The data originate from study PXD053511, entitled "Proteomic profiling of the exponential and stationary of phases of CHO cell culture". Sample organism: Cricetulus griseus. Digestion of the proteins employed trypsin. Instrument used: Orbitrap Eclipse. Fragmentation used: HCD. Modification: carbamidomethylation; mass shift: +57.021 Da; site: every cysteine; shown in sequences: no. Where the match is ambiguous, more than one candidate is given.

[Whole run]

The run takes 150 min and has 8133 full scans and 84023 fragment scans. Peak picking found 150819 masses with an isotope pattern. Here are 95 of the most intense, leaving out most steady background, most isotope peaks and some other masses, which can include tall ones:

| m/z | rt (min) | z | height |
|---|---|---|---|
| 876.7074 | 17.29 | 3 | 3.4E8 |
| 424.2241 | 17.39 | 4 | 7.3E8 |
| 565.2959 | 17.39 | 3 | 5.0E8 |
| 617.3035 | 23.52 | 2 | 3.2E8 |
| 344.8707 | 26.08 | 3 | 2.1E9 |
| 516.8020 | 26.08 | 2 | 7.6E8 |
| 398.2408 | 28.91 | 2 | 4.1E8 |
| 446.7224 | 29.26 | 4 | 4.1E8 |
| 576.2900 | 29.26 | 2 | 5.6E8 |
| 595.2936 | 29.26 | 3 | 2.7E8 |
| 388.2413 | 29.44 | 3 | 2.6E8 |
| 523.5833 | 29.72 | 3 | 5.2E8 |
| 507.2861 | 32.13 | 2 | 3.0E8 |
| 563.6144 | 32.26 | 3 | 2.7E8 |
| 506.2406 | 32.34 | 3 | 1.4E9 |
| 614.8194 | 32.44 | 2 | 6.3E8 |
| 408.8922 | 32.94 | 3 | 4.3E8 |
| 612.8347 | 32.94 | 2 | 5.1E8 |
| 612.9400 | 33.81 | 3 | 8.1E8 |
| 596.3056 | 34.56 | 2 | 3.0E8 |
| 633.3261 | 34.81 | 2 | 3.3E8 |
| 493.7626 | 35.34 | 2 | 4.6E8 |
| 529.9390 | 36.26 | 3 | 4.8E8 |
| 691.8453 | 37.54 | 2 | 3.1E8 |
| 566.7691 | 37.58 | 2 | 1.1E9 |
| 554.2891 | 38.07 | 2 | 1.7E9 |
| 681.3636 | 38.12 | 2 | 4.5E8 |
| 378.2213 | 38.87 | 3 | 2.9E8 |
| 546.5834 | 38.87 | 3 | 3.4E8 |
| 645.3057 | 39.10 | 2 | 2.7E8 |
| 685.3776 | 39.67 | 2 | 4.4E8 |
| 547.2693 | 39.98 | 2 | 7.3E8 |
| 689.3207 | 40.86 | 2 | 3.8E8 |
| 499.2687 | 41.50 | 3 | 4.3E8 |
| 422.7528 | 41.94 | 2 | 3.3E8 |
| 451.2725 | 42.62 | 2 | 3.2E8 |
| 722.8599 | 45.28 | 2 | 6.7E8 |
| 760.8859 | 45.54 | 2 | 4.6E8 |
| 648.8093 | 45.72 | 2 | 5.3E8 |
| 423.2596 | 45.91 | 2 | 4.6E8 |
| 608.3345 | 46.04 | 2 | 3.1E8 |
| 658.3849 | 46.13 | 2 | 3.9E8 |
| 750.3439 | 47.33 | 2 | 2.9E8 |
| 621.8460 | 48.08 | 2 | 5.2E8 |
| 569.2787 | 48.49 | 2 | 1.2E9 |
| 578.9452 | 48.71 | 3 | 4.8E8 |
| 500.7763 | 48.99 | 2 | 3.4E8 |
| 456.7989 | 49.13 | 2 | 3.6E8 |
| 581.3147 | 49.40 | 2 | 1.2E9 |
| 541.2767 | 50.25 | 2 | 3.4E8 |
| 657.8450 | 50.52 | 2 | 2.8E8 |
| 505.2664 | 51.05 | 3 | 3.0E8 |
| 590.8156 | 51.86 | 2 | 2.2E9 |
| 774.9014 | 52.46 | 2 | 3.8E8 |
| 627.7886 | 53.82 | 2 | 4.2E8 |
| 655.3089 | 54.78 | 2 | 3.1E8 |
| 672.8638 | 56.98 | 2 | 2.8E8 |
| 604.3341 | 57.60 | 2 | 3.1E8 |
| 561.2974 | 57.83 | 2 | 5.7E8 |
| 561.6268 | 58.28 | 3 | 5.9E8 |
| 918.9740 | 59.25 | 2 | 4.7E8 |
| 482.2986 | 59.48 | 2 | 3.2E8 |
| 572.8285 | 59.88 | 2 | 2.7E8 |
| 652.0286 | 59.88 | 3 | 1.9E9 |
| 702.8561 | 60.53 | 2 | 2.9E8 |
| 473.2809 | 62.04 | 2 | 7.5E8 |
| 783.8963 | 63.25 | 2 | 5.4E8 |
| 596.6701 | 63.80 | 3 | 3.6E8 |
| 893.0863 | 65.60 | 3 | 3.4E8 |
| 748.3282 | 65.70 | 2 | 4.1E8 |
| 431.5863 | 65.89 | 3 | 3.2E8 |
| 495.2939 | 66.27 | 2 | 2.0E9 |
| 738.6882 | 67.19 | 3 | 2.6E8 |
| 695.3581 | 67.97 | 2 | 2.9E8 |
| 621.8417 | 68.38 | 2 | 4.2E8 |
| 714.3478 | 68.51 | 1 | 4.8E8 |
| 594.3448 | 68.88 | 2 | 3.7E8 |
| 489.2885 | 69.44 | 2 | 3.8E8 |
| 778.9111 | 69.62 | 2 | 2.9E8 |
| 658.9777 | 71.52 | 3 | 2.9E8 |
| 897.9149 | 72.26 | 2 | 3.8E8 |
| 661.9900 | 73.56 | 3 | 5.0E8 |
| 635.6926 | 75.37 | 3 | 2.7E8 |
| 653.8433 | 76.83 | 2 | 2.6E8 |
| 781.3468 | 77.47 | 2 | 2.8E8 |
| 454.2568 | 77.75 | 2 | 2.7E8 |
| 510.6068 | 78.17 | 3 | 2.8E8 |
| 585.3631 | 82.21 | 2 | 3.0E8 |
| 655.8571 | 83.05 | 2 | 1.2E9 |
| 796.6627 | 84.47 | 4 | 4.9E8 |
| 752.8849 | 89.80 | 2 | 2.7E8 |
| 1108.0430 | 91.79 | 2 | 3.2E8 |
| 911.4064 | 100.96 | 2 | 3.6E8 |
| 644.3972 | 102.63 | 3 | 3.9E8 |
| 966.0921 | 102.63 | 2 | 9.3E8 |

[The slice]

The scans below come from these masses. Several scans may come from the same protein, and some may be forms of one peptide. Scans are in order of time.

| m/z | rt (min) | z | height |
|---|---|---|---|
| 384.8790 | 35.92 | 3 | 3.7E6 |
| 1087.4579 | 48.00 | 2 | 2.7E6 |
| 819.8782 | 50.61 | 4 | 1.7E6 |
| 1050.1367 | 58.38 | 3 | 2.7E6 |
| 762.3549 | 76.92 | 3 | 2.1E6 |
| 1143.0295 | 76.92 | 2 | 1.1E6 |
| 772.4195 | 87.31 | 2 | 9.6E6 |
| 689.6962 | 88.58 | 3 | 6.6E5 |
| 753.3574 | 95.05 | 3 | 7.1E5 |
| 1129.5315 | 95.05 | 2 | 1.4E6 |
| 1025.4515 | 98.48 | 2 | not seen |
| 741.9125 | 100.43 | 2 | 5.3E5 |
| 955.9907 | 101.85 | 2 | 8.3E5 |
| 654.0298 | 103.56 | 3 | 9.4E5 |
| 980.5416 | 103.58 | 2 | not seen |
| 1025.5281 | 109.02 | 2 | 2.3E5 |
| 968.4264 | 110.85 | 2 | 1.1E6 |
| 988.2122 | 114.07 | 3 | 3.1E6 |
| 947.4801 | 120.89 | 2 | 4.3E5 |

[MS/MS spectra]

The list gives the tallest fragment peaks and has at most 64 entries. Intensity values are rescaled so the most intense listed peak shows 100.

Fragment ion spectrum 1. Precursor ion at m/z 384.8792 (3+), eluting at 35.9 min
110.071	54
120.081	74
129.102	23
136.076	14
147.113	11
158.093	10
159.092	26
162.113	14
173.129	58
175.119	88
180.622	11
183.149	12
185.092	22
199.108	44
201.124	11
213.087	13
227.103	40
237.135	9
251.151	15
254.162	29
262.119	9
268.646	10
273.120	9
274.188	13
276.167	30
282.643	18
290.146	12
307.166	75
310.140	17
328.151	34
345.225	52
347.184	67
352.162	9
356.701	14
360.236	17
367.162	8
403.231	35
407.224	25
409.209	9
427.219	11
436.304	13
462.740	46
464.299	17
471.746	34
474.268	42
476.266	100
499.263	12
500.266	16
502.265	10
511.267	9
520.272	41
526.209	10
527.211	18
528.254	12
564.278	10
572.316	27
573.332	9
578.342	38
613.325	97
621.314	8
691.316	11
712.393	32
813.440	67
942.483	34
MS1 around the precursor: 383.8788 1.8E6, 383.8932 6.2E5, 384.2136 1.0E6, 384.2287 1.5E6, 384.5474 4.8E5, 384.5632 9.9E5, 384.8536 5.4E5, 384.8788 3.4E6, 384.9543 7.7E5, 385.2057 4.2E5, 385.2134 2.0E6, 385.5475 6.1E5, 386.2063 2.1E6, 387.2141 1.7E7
Leading candidate: LPETVHMAVR
Conf.: secure
Source protein: Transportin-3 (Tnpo3, G3GZ54)
Peak assignments: 476.266 y(4) | 613.325 y(5) | 175.119 y(1) | 307.166 y(5)²⁺ | 813.440 y(7) | 347.184 y(9)³⁺ | 173.129 internal TV-CO | 110.071 immonium H | 345.225 y(3) | 462.740 y(8)-H2O²⁺ | 199.108 internal PE-CO | 520.272 y(9)²⁺ | 227.103 internal PE | 942.483 y(8) | 471.746 y(8)²⁺ | 328.151 internal PET | 712.393 y(6) | 407.224 y(7)²⁺ | 310.140 internal PET-H2O | 356.701 y(6)²⁺ | 274.188 y(2) | 183.149 a(2) | 427.219 internal PETV | 201.124 internal TV | 158.093 y(1)-NH3 | 564.278 internal PETVH | 237.135 internal VH | 511.267 y(9)-H2O²⁺

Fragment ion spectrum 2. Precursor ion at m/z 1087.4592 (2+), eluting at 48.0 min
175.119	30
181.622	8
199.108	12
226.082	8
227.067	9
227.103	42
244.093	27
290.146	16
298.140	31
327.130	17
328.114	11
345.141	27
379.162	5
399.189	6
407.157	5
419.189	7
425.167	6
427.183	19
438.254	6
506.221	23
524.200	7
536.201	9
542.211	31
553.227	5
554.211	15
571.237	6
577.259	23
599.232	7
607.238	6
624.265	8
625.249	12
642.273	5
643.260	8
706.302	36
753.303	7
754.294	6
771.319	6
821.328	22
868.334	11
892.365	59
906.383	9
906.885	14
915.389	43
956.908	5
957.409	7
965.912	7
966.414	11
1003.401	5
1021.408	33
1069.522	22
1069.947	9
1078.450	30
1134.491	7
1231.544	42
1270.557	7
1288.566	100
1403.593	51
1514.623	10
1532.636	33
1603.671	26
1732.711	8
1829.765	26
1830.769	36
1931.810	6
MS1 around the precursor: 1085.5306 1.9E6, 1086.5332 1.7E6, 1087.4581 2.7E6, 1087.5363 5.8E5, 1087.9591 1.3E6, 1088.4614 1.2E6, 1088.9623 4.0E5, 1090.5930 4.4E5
Leading candidate: QDTPEAEDGPLEADEASEDR
Conf.: secure
Source protein: WD repeat-containing protein 3 (Wdr3, A0A061IKB4)
Peak assignments: 1288.566 y(12) | 892.365 y(8) | 1403.593 y(13) | 915.389 y(17)²⁺ | 227.103 internal PE | 1231.544 y(11) | 706.302 y(6) | 1830.769 y(17) isotope | 1021.408 y(9) | 1532.636 y(14) | 542.211 internal PEAED | 298.140 internal PEA | 1078.450 parent-H2O²⁺ | 175.119 y(1) | 244.093 b(2) | 345.141 b(3) | 1603.671 y(15) | 1829.765 y(17) | 506.221 y(4) | 577.259 y(5) | 821.328 y(7) | 427.183 internal PEAE | 327.130 b(3)-H2O | 290.146 y(2) | 554.211 b(5)-NH3 | 906.885 y(17)-H2O²⁺ isotope | 625.249 b(6)-NH3 | 199.108 internal TP | 868.334 b(8)-H2O | 328.114 b(3)-NH3 | 966.414 y(18)²⁺ isotope | 1514.623 y(14)-H2O | 906.383 y(17)-H2O²⁺ | 227.067 b(2)-NH3 | 1732.711 y(16) | 624.265 b(6)-H2O | 226.082 b(2)-H2O | 419.189 y(3) | 1134.491 y(10) | 599.232 internal PEAEDG | 965.912 y(18)²⁺ | 1270.557 y(12)-H2O | 957.409 y(18)-H2O²⁺ isotope | 753.303 b(7)-H2O | 571.237 b(5) | 399.189 internal TPEA | 771.319 b(7) | 425.167 b(4)-NH3 | 754.294 b(7)-NH3 | 642.273 b(6) | 553.227 b(5)-H2O | 1003.401 y(9)-H2O | 956.908 y(18)-H2O²⁺

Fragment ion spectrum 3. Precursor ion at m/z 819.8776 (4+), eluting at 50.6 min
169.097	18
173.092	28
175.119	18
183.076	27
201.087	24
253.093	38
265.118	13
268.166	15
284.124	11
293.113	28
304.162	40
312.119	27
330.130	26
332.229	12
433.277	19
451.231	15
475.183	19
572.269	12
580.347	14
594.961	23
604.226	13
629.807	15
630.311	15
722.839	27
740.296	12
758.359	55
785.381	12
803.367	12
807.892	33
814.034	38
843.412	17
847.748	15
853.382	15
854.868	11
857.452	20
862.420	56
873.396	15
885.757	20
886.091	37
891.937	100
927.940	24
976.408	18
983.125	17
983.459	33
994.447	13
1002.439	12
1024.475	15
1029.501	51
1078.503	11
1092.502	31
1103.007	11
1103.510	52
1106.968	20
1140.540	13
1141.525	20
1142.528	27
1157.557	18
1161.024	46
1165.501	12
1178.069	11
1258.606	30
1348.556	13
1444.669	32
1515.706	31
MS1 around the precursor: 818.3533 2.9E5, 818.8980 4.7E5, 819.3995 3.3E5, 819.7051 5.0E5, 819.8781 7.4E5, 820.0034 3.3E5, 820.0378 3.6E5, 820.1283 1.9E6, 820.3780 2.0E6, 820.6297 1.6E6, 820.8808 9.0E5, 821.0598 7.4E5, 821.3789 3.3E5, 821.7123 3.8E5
Leading candidate: EAEYEDSVAKEDQPAVAGETQGDNYFTGKK
Conf.: secure
Source protein: WD repeat-containing protein 3 (Wdr3, A0A061IKB4)
Peak assignments: 891.937 y(17)²⁺ | 758.359 y(14)²⁺ | 1029.501 y(9) | 886.091 y(25)³⁺ isotope | 983.459 y(27)³⁺ isotope | 807.892 y(15)²⁺ | 1444.669 y(13) | 1515.706 y(14) | 1258.606 y(11) | 293.113 internal EY | 173.092 a(2) | 183.076 b(2)-H2O | 722.839 y(13)²⁺ | 312.119 b(3)-H2O | 330.130 b(3) | 201.087 b(2) | 594.961 y(17)³⁺ | 857.452 y(7) | 885.757 y(25)³⁺ | 475.183 b(4)-H2O | 433.277 y(4) | 1157.557 y(10) | 169.097 internal PA | 843.412 y(16)²⁺ | 983.125 y(27)³⁺ | 630.311 y(11)²⁺ isotope | 629.807 y(11)²⁺ | 268.166 internal PAV | 580.347 y(5) | 265.118 internal EY-CO | 1140.540 y(10)-NH3 | 1348.556 b(12)-H2O | 604.226 b(5)-H2O | 785.381 y(22)³⁺ | 332.229 y(3)
Probably mixed in: HDGTGGQSIYGDKFEDENFNVK [z=3] - 253.093 b(2) | 740.296 b(8) | 853.382 b(9) | 994.447 y(8) | 1141.525 y(9)

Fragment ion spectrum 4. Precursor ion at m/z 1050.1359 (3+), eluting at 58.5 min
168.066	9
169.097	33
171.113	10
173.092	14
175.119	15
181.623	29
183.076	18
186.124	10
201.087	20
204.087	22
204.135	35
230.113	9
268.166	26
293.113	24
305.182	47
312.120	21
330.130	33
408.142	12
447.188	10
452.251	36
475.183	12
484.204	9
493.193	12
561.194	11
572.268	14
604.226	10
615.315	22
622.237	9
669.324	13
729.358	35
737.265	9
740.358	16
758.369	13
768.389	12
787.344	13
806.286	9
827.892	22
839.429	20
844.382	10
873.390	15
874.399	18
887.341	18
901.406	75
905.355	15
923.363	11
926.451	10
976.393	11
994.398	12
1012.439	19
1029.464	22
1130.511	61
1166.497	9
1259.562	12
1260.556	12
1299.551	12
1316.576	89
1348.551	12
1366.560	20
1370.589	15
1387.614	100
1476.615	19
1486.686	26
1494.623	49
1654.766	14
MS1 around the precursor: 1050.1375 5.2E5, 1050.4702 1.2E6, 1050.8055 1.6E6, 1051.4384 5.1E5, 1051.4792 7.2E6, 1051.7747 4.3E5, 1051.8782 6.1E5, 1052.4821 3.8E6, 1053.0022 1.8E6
Against scan 3, the neutral mass is about 128.10 Da lighter. Recurring here: scan 3's b(2) and b(3). Moved by the same mass: that scan's y(3) to 204.135 (y(2) here), y(4) to 305.182 (y(3) here), y(5) to 452.251 (y(4) here), y(7) to 729.358 (y(6) here), y(9) to 901.406 (y(8) here).
Leading candidate: EAEYEDSVAKEDQPAVAGETQGDNYFTGK
Conf.: secure
Source protein: WD repeat-containing protein 3 (Wdr3, A0A061IKB4)
Peak assignments: 1387.614 y(13) | 1316.576 y(12) | 901.406 y(8) | 1130.511 y(10) | 1494.623 b(13) | 305.182 y(3) | 452.251 y(4) | 729.358 y(6) | 204.135 y(2) | 169.097 internal PA | 330.130 b(3) | 1486.686 y(14) | 268.166 internal PAV | 293.113 internal EY | 1029.464 y(9) | 615.315 y(5) | 827.892 y(16)²⁺ | 312.120 b(3)-H2O | 1366.560 b(12) | 201.087 b(2) | 1012.439 y(9)-NH3 | 1476.615 b(13)-H2O | 183.076 b(2)-H2O | 1370.589 y(13)-NH3 | 905.355 b(8)-H2O | 173.092 a(2) | 1654.766 y(16) | 787.344 b(14)-H2O²⁺ | 475.183 b(4)-H2O | 1260.556 y(11) isotope | 493.193 b(4) | 1299.551 y(12)-NH3 | 1259.562 y(11) | 1348.551 b(12)-H2O | 994.398 b(9) | 408.142 internal YED | 923.363 b(8) | 976.393 b(9)-H2O | 604.226 b(5)-H2O | 186.124 y(2)-H2O | 171.113 internal VA | 844.382 y(7) | 806.286 b(7)-H2O | 622.237 b(5) | 230.113 internal TQ | 737.265 b(6)

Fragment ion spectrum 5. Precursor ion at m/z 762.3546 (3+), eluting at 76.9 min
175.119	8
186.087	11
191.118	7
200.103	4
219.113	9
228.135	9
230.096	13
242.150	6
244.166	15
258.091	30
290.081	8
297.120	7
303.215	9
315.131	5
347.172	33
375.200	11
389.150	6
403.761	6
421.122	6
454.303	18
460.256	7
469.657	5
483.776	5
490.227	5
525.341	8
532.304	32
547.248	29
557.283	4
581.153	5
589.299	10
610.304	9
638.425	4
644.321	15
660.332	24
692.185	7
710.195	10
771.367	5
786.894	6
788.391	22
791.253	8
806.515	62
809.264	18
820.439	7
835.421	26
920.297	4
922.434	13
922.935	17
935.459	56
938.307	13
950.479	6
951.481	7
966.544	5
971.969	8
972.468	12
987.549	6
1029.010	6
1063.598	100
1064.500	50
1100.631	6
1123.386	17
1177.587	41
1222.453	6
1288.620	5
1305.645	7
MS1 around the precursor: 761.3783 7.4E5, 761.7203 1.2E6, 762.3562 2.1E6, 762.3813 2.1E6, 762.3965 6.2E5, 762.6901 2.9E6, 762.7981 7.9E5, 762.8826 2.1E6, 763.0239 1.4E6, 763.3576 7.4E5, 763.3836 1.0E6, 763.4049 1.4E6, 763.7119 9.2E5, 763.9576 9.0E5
Leading candidate: ECMCEVEGQVPCPALAPLPK
Conf.: secure
Source protein: Small ribosomal subunit protein mS25 (Mrps25, A0A8C2MES2)
Peak assignments: 1063.598 y(10) | 806.515 y(8) | 532.304 y(10)²⁺ | 809.264 b(6) | 454.303 y(4) | 1123.386 b(9) | 244.166 y(2) | 938.307 b(7) | 710.195 b(5) | 610.304 internal PCPALA | 525.341 y(5) | 290.081 b(2) | 791.253 b(6)-H2O | 692.185 b(5)-H2O | 297.120 internal EGQ-H2O | 1222.453 b(10) | 389.150 internal CEV | 403.761 y(8)²⁺ | 421.122 b(3) | 315.131 internal EGQ | 483.776 y(9)²⁺ | 966.544 y(9) | 581.153 b(4) | 920.297 b(7)-H2O | 638.425 y(6)

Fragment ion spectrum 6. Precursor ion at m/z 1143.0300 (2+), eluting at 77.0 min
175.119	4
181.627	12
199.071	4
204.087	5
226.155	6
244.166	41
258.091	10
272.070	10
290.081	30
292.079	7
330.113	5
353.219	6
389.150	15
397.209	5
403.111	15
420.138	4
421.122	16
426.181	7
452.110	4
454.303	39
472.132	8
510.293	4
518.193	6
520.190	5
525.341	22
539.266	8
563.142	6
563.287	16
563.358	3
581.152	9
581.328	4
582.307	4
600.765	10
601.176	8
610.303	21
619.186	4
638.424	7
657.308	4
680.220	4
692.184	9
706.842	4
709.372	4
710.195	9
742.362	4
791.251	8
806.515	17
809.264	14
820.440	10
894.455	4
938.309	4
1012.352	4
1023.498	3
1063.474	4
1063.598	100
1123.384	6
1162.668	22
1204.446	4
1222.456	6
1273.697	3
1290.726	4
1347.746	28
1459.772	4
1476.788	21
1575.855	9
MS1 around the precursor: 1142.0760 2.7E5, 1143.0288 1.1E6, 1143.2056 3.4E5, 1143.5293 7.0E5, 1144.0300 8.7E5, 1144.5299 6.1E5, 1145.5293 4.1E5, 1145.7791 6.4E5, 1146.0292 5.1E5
The same neutral mass as scan 5, in a different charge state and at about the same time. The peaks in common include scan 5's b(9), b(10), y(2), y(4), y(5), y(6), y(8) and y(10).
Leading candidate: ECMCEVEGQVPCPALAPLPK
Conf.: secure
Source protein: Small ribosomal subunit protein mS25 (Mrps25, A0A8C2MES2)
Peak assignments: 1063.598 y(10) | 244.166 y(2) | 454.303 y(4) | 290.081 b(2) | 1347.746 y(13) | 1162.668 y(11) | 525.341 y(5) | 610.303 internal PCPALA | 1476.788 y(14) | 806.515 y(8) | 421.122 b(3) | 389.150 internal CEV | 403.111 b(3)-H2O | 809.264 b(6) | 272.070 b(2)-H2O | 258.091 internal PC | 710.195 b(5) | 1575.855 y(15) | 692.184 b(5)-H2O | 581.152 b(4) | 539.266 internal PCPAL | 791.251 b(6)-H2O | 426.181 internal PCPA | 292.079 internal CM | 638.424 y(6) | 563.142 b(4)-H2O | 1123.384 b(9) | 226.155 y(2)-H2O | 353.219 internal PALA | 1222.456 b(10) | 518.193 internal CEVE | 520.190 internal MCEV | 1204.446 b(10)-H2O | 1290.726 y(12) | 938.309 b(7) | 452.110 internal CMC | 1459.772 y(14)-NH3 | 563.358 internal PALAPL | 1273.697 y(12)-NH3

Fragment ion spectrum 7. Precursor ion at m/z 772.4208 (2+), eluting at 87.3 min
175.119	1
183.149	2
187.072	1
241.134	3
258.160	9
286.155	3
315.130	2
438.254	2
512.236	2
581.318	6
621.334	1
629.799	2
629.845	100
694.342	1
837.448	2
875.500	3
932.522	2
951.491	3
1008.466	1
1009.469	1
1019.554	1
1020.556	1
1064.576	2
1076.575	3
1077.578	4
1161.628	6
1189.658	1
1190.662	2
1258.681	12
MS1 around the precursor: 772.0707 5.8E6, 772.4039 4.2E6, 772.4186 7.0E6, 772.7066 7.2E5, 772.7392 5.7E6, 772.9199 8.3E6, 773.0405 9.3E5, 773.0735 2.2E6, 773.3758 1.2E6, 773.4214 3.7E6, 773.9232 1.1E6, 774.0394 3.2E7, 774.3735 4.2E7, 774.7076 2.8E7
Leading candidate: WVPPLNSELYGLR
Conf.: secure
Source protein: NADH dehydrogenase [ubiquinone] 1 alpha subcomplex subunit 13 (Ndufa13, A0A9J7JCA1)
Peak assignments: 629.845 y(11)²⁺ | 1258.681 y(11) | 258.160 a(2) | 581.318 y(10)²⁺ | 1161.628 y(10) | 286.155 b(2) | 951.491 y(8) | 1064.576 y(9) | 837.448 y(7) | 621.334 y(11)-NH3²⁺ | 175.119 y(1)

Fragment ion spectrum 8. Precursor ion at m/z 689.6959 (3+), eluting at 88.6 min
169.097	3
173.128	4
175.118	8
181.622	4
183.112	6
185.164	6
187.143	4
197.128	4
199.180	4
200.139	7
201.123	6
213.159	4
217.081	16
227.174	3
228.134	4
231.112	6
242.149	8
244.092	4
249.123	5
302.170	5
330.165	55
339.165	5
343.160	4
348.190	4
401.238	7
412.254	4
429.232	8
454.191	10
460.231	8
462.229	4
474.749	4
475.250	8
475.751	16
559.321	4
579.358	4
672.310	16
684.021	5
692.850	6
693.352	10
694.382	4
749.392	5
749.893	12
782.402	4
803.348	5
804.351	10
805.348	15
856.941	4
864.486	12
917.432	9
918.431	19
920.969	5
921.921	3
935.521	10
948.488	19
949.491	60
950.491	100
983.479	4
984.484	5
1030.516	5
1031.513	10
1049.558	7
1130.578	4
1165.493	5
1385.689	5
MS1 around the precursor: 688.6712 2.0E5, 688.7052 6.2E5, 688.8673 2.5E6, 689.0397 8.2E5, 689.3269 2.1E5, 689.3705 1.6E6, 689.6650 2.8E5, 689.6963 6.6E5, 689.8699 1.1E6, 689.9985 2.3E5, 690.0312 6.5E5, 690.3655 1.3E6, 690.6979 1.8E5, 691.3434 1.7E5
Leading candidate: QVQDVIGFNMAGLDYLKR
Conf.: probable
Source protein: WD repeat-containing protein 3 (Wdr3, A0A061IKB4)
Peak assignments: 864.486 y(7) | 693.352 y(12)²⁺ isotope | 454.191 b(4)-NH3 | 935.521 y(8) | 175.118 y(1) | 200.139 a(2) | 692.850 y(12)²⁺ | 684.021 parent-NH3³⁺ | 749.392 y(13)²⁺ | 339.165 b(3)-NH3 | 984.484 b(9)-H2O isotope | 983.479 b(9)-H2O | 579.358 y(4) | 228.134 b(2) | 694.382 y(5)

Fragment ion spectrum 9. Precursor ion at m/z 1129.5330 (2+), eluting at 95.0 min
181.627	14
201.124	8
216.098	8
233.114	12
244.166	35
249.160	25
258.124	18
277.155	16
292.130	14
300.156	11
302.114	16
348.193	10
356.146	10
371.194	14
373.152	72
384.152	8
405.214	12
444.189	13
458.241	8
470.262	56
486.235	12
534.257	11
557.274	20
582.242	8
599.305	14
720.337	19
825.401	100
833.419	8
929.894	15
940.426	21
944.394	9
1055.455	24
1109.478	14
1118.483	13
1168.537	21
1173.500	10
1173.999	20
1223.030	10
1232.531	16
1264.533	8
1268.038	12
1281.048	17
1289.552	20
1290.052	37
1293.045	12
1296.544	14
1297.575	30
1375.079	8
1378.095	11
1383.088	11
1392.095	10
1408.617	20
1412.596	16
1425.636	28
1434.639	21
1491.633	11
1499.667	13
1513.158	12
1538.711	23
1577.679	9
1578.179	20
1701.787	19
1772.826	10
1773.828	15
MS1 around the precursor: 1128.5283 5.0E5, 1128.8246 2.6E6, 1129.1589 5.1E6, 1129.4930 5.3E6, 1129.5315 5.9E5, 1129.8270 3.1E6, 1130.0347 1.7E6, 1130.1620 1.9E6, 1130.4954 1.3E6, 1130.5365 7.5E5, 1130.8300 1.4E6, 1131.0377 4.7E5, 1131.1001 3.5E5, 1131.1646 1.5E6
Leading candidate: AWDIAYLQEIDDPEEPEPK
Conf.: secure
Source protein: WD repeat-containing protein 3 (Wdr3, A0A061IKB4)
Peak assignments: 825.401 y(7) | 373.152 b(3) | 470.262 y(4) | 244.166 y(2) | 1297.575 y(11) | 1425.636 y(12) | 249.160 internal YL-CO | 1055.455 y(9) | 1538.711 y(13) | 1168.537 y(10) | 940.426 y(8) | 557.274 b(5) | 1408.617 y(12)-NH3 | 720.337 b(6) | 1701.787 y(14) | 258.124 b(2) | 302.114 internal WD | 277.155 internal YL | 1773.828 y(15) isotope | 599.305 y(5) | 371.194 internal LQE | 405.214 internal YLQ | 486.235 b(4) | 534.257 internal YLQE | 300.156 internal DIA | 356.146 internal PEE | 1772.826 y(15) | 348.193 internal IAY | 458.241 a(4) | 582.242 internal PEEPE | 833.419 b(7)

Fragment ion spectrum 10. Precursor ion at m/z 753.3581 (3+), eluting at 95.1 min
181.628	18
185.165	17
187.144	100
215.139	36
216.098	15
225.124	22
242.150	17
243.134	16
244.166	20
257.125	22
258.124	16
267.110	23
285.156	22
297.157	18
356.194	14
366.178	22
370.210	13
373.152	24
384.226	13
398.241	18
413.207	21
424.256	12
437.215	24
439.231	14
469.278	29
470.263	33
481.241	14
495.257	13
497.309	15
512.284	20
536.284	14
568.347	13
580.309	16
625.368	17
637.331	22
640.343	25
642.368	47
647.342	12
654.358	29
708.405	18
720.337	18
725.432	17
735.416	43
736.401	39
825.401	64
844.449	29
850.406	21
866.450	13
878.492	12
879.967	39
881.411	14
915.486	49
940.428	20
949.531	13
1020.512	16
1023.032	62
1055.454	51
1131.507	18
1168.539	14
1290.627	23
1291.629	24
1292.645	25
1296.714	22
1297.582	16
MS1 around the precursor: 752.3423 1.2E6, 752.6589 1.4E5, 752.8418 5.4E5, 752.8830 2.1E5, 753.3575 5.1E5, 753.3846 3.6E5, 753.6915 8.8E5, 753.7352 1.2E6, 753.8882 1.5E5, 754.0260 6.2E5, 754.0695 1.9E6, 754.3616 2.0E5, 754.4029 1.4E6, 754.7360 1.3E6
Same neutral mass as scan 9, in a different charge state and at about the same time. Shared peaks include that scan's b(6), y(2), y(4), y(7), y(8), y(9), y(10) and y(11).
Leading candidate: AWDIAYLQEIDDPEEPEPK
Conf.: secure
Source protein: WD repeat-containing protein 3 (Wdr3, A0A061IKB4)
Peak assignments: 825.401 y(7) | 1055.454 y(9) | 470.263 y(4) | 373.152 b(3) | 413.207 y(7)²⁺ | 940.428 y(8) | 244.166 y(2) | 720.337 b(6) | 258.124 b(2) | 1297.582 y(11) | 1168.539 y(10)
Probably mixed in: TISQAAYEVSFLAHVPPLGMK [z=3] - 215.139 b(2) | 642.368 y(6) | 878.492 y(8) | 949.531 y(9) | 1296.714 y(12)

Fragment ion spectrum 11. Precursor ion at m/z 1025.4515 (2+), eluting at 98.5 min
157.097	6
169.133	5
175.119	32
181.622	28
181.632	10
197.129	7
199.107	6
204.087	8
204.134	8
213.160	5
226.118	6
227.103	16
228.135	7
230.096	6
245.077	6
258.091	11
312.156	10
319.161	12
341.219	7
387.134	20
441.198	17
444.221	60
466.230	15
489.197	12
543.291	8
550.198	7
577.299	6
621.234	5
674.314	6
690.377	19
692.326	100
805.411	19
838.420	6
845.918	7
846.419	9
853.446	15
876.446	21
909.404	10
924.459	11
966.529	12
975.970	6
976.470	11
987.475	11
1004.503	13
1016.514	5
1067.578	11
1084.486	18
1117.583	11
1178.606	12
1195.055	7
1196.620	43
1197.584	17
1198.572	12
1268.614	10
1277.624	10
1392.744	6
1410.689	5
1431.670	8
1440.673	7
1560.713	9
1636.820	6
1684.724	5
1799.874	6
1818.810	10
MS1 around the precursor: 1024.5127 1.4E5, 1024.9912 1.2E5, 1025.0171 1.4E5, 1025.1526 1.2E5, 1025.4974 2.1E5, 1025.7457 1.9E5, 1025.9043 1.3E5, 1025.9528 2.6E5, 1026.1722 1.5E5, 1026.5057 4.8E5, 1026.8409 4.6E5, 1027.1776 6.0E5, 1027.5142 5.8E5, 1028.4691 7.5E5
Leading candidate: TMPCEYALCSFFVPGDR
Conf.: secure
Source protein: WD repeat-containing protein 3 (Wdr3, A0A061IKB4)
Peak assignments: 444.221 y(4) | 175.119 y(1) | 387.134 internal PCE | 1084.486 y(9) | 1197.584 y(10) | 924.459 y(8) | 909.404 y(15)²⁺ | 1268.614 y(11) | 1560.713 y(13) | 543.291 y(5) | 1431.670 y(12) | 550.198 internal PCEY | 621.234 internal PCEYA

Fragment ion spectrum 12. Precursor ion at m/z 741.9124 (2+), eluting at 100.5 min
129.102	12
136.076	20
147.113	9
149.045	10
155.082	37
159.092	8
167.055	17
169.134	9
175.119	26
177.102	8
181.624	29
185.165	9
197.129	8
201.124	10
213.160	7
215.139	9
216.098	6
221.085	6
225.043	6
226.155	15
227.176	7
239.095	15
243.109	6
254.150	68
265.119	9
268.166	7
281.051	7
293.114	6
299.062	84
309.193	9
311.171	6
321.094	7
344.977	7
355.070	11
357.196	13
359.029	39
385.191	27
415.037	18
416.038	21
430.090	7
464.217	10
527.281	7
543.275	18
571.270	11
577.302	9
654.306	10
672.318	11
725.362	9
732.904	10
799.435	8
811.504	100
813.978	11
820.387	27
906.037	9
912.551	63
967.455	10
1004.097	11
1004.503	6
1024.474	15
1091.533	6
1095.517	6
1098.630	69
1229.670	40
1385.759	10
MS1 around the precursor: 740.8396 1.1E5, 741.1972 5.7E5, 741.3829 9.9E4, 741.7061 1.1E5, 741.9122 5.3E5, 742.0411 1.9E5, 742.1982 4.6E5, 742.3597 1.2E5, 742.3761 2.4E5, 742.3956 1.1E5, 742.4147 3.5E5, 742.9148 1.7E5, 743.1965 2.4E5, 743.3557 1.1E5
Leading candidate: PGVMWTPELALLR
Conf.: secure
Source protein: Tetratricopeptide repeat protein 27 (Ttc27, A0A9J7GCC2)
Peak assignments: 811.504 y(7) | 1098.630 y(9) | 254.150 b(3) | 912.551 y(8) | 1229.670 y(10) | 155.082 b(2) | 385.191 b(4) | 175.119 y(1) | 543.275 a(5) | 226.155 a(3) | 357.196 a(4) | 672.318 b(6) | 571.270 b(5) | 654.306 b(6)-H2O | 732.904 parent-H2O²⁺ | 1385.759 y(12) | 159.092 immonium W | 227.176 internal LL

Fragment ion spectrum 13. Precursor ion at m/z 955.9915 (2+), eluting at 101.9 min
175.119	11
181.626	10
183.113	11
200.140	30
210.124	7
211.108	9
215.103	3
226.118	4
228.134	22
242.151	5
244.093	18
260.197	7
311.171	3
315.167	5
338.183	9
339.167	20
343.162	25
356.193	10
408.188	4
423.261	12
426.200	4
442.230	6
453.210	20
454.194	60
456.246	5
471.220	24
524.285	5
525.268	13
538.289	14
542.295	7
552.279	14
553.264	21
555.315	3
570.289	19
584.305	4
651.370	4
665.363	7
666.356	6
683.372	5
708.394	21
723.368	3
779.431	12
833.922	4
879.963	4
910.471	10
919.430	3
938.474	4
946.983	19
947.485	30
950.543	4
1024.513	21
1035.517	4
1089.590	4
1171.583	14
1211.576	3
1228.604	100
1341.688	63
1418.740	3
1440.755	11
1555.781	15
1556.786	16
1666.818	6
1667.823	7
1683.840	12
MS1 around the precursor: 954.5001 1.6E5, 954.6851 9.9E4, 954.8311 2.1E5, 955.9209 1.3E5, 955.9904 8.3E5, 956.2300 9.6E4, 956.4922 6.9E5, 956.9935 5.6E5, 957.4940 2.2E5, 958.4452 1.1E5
Compared with scan 8, the neutral mass is about 156.10 Da lighter. Shared peaks include scan 8's b(2). Moved by the same mass: that scan's y(4) to 423.261 (y(3) here), y(5) to 538.289 (y(4) here), y(7) to 708.394 (y(6) here), y(8) to 779.431 (y(7) here).
Leading candidate: QVQDVIGFNMAGLDYLK
Conf.: secure
Source protein: WD repeat-containing protein 3 (Wdr3, A0A061IKB4)
Peak assignments: 1228.604 y(11) | 1341.688 y(12) | 454.194 b(4)-NH3 | 200.140 a(2) | 947.485 parent-H2O²⁺ isotope | 343.162 internal VQD | 471.220 b(4) | 228.134 b(2) | 553.264 b(5)-NH3 | 708.394 y(6) | 1024.513 y(9) | 453.210 b(4)-H2O | 339.167 b(3)-NH3 | 570.289 b(5) | 946.983 parent-H2O²⁺ | 244.093 internal QD | 1556.786 y(14) isotope | 1555.781 y(14) | 552.279 b(5)-H2O | 538.289 y(4) | 1171.583 y(10) | 423.261 y(3) | 779.431 y(7) | 1683.840 y(15) | 1440.755 y(13) | 356.193 b(3) | 910.471 y(8) | 338.183 b(3)-H2O | 211.108 b(2)-NH3 | 210.124 b(2)-H2O | 1667.823 y(15)-NH3 isotope | 665.363 b(6)-H2O | 260.197 y(2) | 542.295 a(5) | 442.230 internal VQDV | 1666.818 y(15)-NH3 | 456.246 internal QDVI | 683.372 b(6) | 242.151 internal AGL | 651.370 y(5) | 723.368 b(7)-NH3 | 1211.576 y(11)-NH3 | 215.103 internal DV

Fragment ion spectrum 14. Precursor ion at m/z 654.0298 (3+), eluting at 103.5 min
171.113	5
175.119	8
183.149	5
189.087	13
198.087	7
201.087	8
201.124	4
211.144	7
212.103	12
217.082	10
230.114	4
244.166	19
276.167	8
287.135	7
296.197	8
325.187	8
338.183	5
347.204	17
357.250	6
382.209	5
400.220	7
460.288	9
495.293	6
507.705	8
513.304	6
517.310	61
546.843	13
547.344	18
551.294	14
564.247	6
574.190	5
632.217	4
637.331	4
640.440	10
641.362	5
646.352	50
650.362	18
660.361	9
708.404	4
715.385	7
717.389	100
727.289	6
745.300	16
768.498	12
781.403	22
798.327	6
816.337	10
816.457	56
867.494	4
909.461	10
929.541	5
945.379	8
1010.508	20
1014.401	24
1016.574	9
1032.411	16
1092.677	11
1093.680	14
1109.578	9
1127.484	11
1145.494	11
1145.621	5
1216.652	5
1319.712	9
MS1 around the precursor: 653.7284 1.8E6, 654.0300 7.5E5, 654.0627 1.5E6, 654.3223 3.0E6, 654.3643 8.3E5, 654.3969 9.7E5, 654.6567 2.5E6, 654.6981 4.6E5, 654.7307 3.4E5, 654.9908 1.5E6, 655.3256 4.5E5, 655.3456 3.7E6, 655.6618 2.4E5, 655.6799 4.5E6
Leading candidate: GSAALLQPLVTQMVNVYR
Conf.: secure
Source protein: Transportin-3 (Tnpo3, G3GZ54)
Peak assignments: 781.403 y(6) | 1010.508 y(8) | 650.362 y(5) | 551.294 y(4) | 212.103 internal SAA-H2O | 909.461 y(7) | 1319.712 y(11) | 1109.578 y(9) | 660.361 y(11)²⁺ | 175.119 y(1) | 715.385 y(12)-H2O²⁺ | 287.135 b(4) | 400.220 b(5) | 198.087 b(3)-H2O | 495.293 b(6)-H2O | 513.304 b(6) | 382.209 b(5)-H2O | 338.183 y(2) | 641.362 b(7) | 230.114 internal SAA

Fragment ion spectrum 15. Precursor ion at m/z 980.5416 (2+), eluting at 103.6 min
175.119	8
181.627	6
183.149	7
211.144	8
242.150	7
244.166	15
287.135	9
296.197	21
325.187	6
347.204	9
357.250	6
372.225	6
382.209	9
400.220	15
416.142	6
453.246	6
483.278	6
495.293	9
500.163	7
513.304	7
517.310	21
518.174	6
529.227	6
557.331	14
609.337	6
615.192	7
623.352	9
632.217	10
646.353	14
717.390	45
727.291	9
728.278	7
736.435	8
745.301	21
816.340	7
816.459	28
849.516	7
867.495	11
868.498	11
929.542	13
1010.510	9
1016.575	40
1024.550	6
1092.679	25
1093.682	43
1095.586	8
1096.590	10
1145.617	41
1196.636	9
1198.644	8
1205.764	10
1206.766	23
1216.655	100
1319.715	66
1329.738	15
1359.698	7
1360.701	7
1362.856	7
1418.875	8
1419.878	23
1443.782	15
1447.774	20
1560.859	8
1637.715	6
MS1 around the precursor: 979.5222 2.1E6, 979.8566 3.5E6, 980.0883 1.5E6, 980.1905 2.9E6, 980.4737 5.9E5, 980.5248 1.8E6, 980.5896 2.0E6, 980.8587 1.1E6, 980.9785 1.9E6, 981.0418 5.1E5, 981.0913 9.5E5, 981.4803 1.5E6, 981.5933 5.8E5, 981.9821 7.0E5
The same neutral mass as scan 14, at another charge and at about the same time. Recurring here: that scan's b(4), b(5), b(6), y(1), y(8) and y(11).
Leading candidate: GSAALLQPLVTQMVNVYR
Conf.: probable
Source protein: Transportin-3 (Tnpo3, G3GZ54)
Peak assignments: 1319.715 y(11) | 1447.774 y(12) | 400.220 b(5) | 623.352 b(7)-H2O | 495.293 b(6)-H2O | 287.135 b(4) | 1010.510 y(8) | 382.209 b(5)-H2O | 175.119 y(1) | 1560.859 y(13) | 513.304 b(6) | 372.225 a(5)

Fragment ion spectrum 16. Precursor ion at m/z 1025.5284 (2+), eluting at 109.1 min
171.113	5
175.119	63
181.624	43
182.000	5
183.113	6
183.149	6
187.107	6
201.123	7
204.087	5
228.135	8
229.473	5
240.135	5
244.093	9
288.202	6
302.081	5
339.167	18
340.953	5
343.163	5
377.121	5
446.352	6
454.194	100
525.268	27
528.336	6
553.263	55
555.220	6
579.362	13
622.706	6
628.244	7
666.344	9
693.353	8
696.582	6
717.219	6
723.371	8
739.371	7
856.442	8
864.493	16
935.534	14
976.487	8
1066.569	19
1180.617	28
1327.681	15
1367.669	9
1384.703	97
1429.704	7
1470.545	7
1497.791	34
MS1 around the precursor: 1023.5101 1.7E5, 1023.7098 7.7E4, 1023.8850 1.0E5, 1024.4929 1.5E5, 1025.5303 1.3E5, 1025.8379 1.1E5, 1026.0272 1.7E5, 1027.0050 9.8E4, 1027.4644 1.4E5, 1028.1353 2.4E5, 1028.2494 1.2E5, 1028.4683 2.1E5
Against scan 8, the neutral mass is about 17.02 Da lighter. Recurring here: scan 8's y(1), y(4), y(7) and y(8).
Leading candidate: [Gln->pyro-Glu]-QVQDVIGFNMAGLDYLKR
Conf.: secure
Source protein: WD repeat-containing protein 3 (Wdr3, A0A061IKB4)
Peak assignments: 454.194 b(4) | 1384.703 y(12) | 175.119 y(1) | 553.263 b(5) | 1497.791 y(13) | 1180.617 y(10) | 525.268 a(5) | 1066.569 y(9) | 339.167 b(3) | 864.493 y(7) | 1327.681 y(11) | 935.534 y(8) | 579.362 y(4) | 244.093 internal QD | 666.344 b(6) | 1367.669 y(12)-NH3 | 228.135 internal VQ | 856.442 y(15)²⁺ | 723.371 b(7) | 183.113 a(2) | 343.163 internal VQD | 171.113 internal IG

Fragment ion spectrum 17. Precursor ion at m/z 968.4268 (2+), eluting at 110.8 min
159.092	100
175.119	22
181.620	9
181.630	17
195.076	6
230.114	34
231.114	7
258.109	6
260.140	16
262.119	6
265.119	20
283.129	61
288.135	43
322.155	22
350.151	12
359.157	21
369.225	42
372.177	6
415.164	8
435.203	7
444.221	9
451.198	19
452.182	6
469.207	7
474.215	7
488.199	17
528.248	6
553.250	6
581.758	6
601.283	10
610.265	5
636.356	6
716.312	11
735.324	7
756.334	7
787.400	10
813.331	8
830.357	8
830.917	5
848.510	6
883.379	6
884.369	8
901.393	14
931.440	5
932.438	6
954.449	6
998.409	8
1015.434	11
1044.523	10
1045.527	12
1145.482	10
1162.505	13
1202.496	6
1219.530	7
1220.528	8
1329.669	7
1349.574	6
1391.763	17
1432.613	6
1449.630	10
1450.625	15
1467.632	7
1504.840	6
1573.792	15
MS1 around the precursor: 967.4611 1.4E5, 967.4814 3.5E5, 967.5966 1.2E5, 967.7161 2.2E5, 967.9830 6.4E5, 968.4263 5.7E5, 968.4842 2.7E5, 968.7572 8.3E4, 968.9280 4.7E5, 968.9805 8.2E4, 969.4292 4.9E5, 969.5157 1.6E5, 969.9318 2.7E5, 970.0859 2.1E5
Leading candidate: TQEELDNANFGFTWYT
Conf.: secure
Source protein: NADH dehydrogenase [ubiquinone] 1 alpha subcomplex subunit 13 (Ndufa13, A0A9J7JCA1)
Peak assignments: 159.092 immonium W | 283.129 y(2) | 288.135 internal TW | 230.114 b(2) | 322.155 internal WY-CO | 359.157 b(3) | 265.119 y(2)-H2O | 451.198 y(3)-H2O | 488.199 b(4) | 260.140 internal TW-CO | 1450.625 b(13)-NH3 | 901.393 b(8) | 1162.505 b(10) | 350.151 internal WY | 1015.434 b(9) | 716.312 b(6) | 1145.482 b(10)-NH3 | 1449.630 b(13)-H2O | 601.283 b(5) | 830.357 b(7) | 813.331 b(7)-NH3 | 998.409 b(9)-NH3 | 884.369 b(8)-NH3 | 1220.528 y(10) | 435.203 internal FTW | 469.207 y(3) | 1219.530 b(11) | 756.334 y(6)-H2O | 1467.632 b(13) | 1202.496 b(11)-NH3 | 883.379 b(8)-H2O | 1349.574 b(12)-NH3 | 262.119 internal NF | 372.177 internal EEL | 258.109 internal QE

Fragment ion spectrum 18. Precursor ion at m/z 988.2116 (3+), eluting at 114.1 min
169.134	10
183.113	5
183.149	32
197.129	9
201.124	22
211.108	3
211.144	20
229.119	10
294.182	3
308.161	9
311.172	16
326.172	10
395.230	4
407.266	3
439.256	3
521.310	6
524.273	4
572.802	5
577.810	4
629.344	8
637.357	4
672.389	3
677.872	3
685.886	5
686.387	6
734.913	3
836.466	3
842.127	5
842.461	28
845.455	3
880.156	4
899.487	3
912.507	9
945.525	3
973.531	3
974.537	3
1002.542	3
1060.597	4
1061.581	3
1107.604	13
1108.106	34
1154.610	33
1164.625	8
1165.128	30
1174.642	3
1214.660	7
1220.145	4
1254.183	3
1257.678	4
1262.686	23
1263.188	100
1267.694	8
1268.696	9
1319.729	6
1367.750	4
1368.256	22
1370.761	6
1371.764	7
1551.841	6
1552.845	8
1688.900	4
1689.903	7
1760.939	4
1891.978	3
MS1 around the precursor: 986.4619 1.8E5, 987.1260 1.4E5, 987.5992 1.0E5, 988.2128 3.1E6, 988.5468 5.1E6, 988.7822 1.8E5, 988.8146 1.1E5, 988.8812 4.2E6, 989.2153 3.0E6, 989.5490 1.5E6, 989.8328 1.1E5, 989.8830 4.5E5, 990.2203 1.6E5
Leading candidate: EVPLPVNPILMAHGNILPSAYVLETFK
Conf.: secure
Source protein: WD repeat-containing protein 3 (Wdr3, A0A061IKB4)
Peak assignments: 1154.610 y(10) | 1262.686 y(23)²⁺ | 201.124 a(2) | 311.172 internal PVN | 1107.604 y(20)²⁺ | 326.172 b(3) | 229.119 b(2) | 1268.696 y(11) isotope | 308.161 b(3)-H2O | 1164.625 y(21)²⁺ | 1267.694 y(11) | 1552.845 y(14) isotope | 1689.903 y(15) isotope | 521.310 internal PLPVN | 1551.841 y(14) | 637.357 y(5) | 577.810 y(10)²⁺ | 524.273 y(4) | 395.230 y(3) | 1367.750 y(25)²⁺ | 1688.900 y(15) | 211.108 b(2)-H2O | 407.266 internal VPLP | 1254.183 y(23)-NH3²⁺ | 899.487 y(7) | 294.182 y(2) | 439.256 b(4) | 1002.542 y(18)²⁺

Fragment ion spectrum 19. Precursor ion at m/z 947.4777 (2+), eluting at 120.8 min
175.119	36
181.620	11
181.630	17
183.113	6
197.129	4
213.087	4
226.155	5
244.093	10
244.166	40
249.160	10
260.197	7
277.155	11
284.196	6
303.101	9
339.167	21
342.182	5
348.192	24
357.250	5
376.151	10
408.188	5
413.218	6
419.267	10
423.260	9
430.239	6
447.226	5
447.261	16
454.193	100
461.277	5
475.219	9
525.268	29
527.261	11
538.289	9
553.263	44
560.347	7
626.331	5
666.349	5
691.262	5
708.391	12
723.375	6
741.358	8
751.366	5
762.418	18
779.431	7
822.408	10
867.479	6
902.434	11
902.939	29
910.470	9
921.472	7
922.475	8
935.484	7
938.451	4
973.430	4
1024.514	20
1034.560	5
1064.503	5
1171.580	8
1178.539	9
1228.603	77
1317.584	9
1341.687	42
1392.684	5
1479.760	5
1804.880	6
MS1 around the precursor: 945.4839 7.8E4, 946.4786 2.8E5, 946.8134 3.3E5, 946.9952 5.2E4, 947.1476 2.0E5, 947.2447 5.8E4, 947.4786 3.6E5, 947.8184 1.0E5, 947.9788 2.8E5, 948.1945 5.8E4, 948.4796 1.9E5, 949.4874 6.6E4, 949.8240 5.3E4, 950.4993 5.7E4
Against scan 13, this peptide measures about 17.03 Da lighter. Recurring here: scan 13's y(4), y(6), y(7), y(8), y(9), y(10), y(11) and y(12). Shifted by that mass: scan 13's b(3) to 339.167, b(4) to 454.193, b(5) to 553.263, b(6) to 666.349.
Leading candidate: [Gln->pyro-Glu]-QVQDVIGFNMAGLDYLK
Conf.: secure
Source protein: WD repeat-containing protein 3 (Wdr3, A0A061IKB4)
Peak assignments: 454.193 b(4) | 1228.603 y(11) | 553.263 b(5) | 1341.687 y(12) | 525.268 a(5) | 339.167 b(3) | 1024.514 y(9) | 708.391 y(6) | 244.093 internal QD | 423.260 y(3) | 538.289 y(4) | 910.470 y(8) | 1171.580 y(10) | 260.197 y(2) | 779.431 y(7) | 723.375 b(7) | 183.113 a(2) | 447.226 y(8)-NH3²⁺ | 666.349 b(6)
Probably mixed in: YLAVIPDYVPPFANVDMDTLDMIPK [z=3] - 244.166 y(2) | 277.155 b(2) | 348.192 b(3) | 357.250 y(3) | 447.261 b(4) | 560.347 b(5) | 935.484 b(8) | 1034.560 b(9) | 1178.539 y(10)

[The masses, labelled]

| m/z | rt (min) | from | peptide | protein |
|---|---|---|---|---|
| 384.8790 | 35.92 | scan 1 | LPETVHMAVR | Tnpo3 |
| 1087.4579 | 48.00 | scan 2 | QDTPEAEDGPLEADEASEDR | Wdr3 |
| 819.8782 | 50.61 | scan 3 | EAEYEDSVAKEDQPAVAGETQGDNYFTGKK | Wdr3 |
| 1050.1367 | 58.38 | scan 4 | EAEYEDSVAKEDQPAVAGETQGDNYFTGK | Wdr3 |
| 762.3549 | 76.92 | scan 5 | ECMCEVEGQVPCPALAPLPK | Mrps25 |
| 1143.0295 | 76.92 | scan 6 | ECMCEVEGQVPCPALAPLPK | Mrps25 |
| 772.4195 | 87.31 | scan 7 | WVPPLNSELYGLR | Ndufa13 |
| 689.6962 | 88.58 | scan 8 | QVQDVIGFNMAGLDYLKR | Wdr3 |
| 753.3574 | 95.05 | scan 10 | AWDIAYLQEIDDPEEPEPK | Wdr3 |
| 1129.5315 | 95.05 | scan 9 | AWDIAYLQEIDDPEEPEPK | Wdr3 |
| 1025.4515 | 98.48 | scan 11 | TMPCEYALCSFFVPGDR | Wdr3 |
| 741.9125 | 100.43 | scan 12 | PGVMWTPELALLR | Ttc27 |
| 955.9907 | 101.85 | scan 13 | QVQDVIGFNMAGLDYLK | Wdr3 |
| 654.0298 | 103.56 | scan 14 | GSAALLQPLVTQMVNVYR | Tnpo3 |
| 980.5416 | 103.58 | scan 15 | GSAALLQPLVTQMVNVYR | Tnpo3 |
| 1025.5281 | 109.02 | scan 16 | [Gln->pyro-Glu]-QVQDVIGFNMAGLDYLKR | Wdr3 |
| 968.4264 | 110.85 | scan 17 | TQEELDNANFGFTWYT | Ndufa13 |
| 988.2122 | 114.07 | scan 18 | EVPLPVNPILMAHGNILPSAYVLETFK | Wdr3 |
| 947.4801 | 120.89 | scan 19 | [Gln->pyro-Glu]-QVQDVIGFNMAGLDYLK | Wdr3 |

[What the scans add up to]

- Scans 1, 14 and 15: 2 peptides of Transportin-3 (Tnpo3, G3GZ54). These scans cover residues 469-478 and 676-693 of its 923 residues.
- Scans 2, 3, 4, 8, 9, 10, 11, 13, 16, 18 and 19: 8 peptides of WD repeat-containing protein 3 (Wdr3, A0A061IKB4). These scans cover residues 217-235, 244-263, 449-465, 718-747, 785-811 and 888-905 of its 941 residues.
- Scans 7 and 17: 2 peptides of NADH dehydrogenase [ubiquinone] 1 alpha subcomplex subunit 13 (Ndufa13, A0A9J7JCA1). These scans cover residues 135-163 of its 163 residues.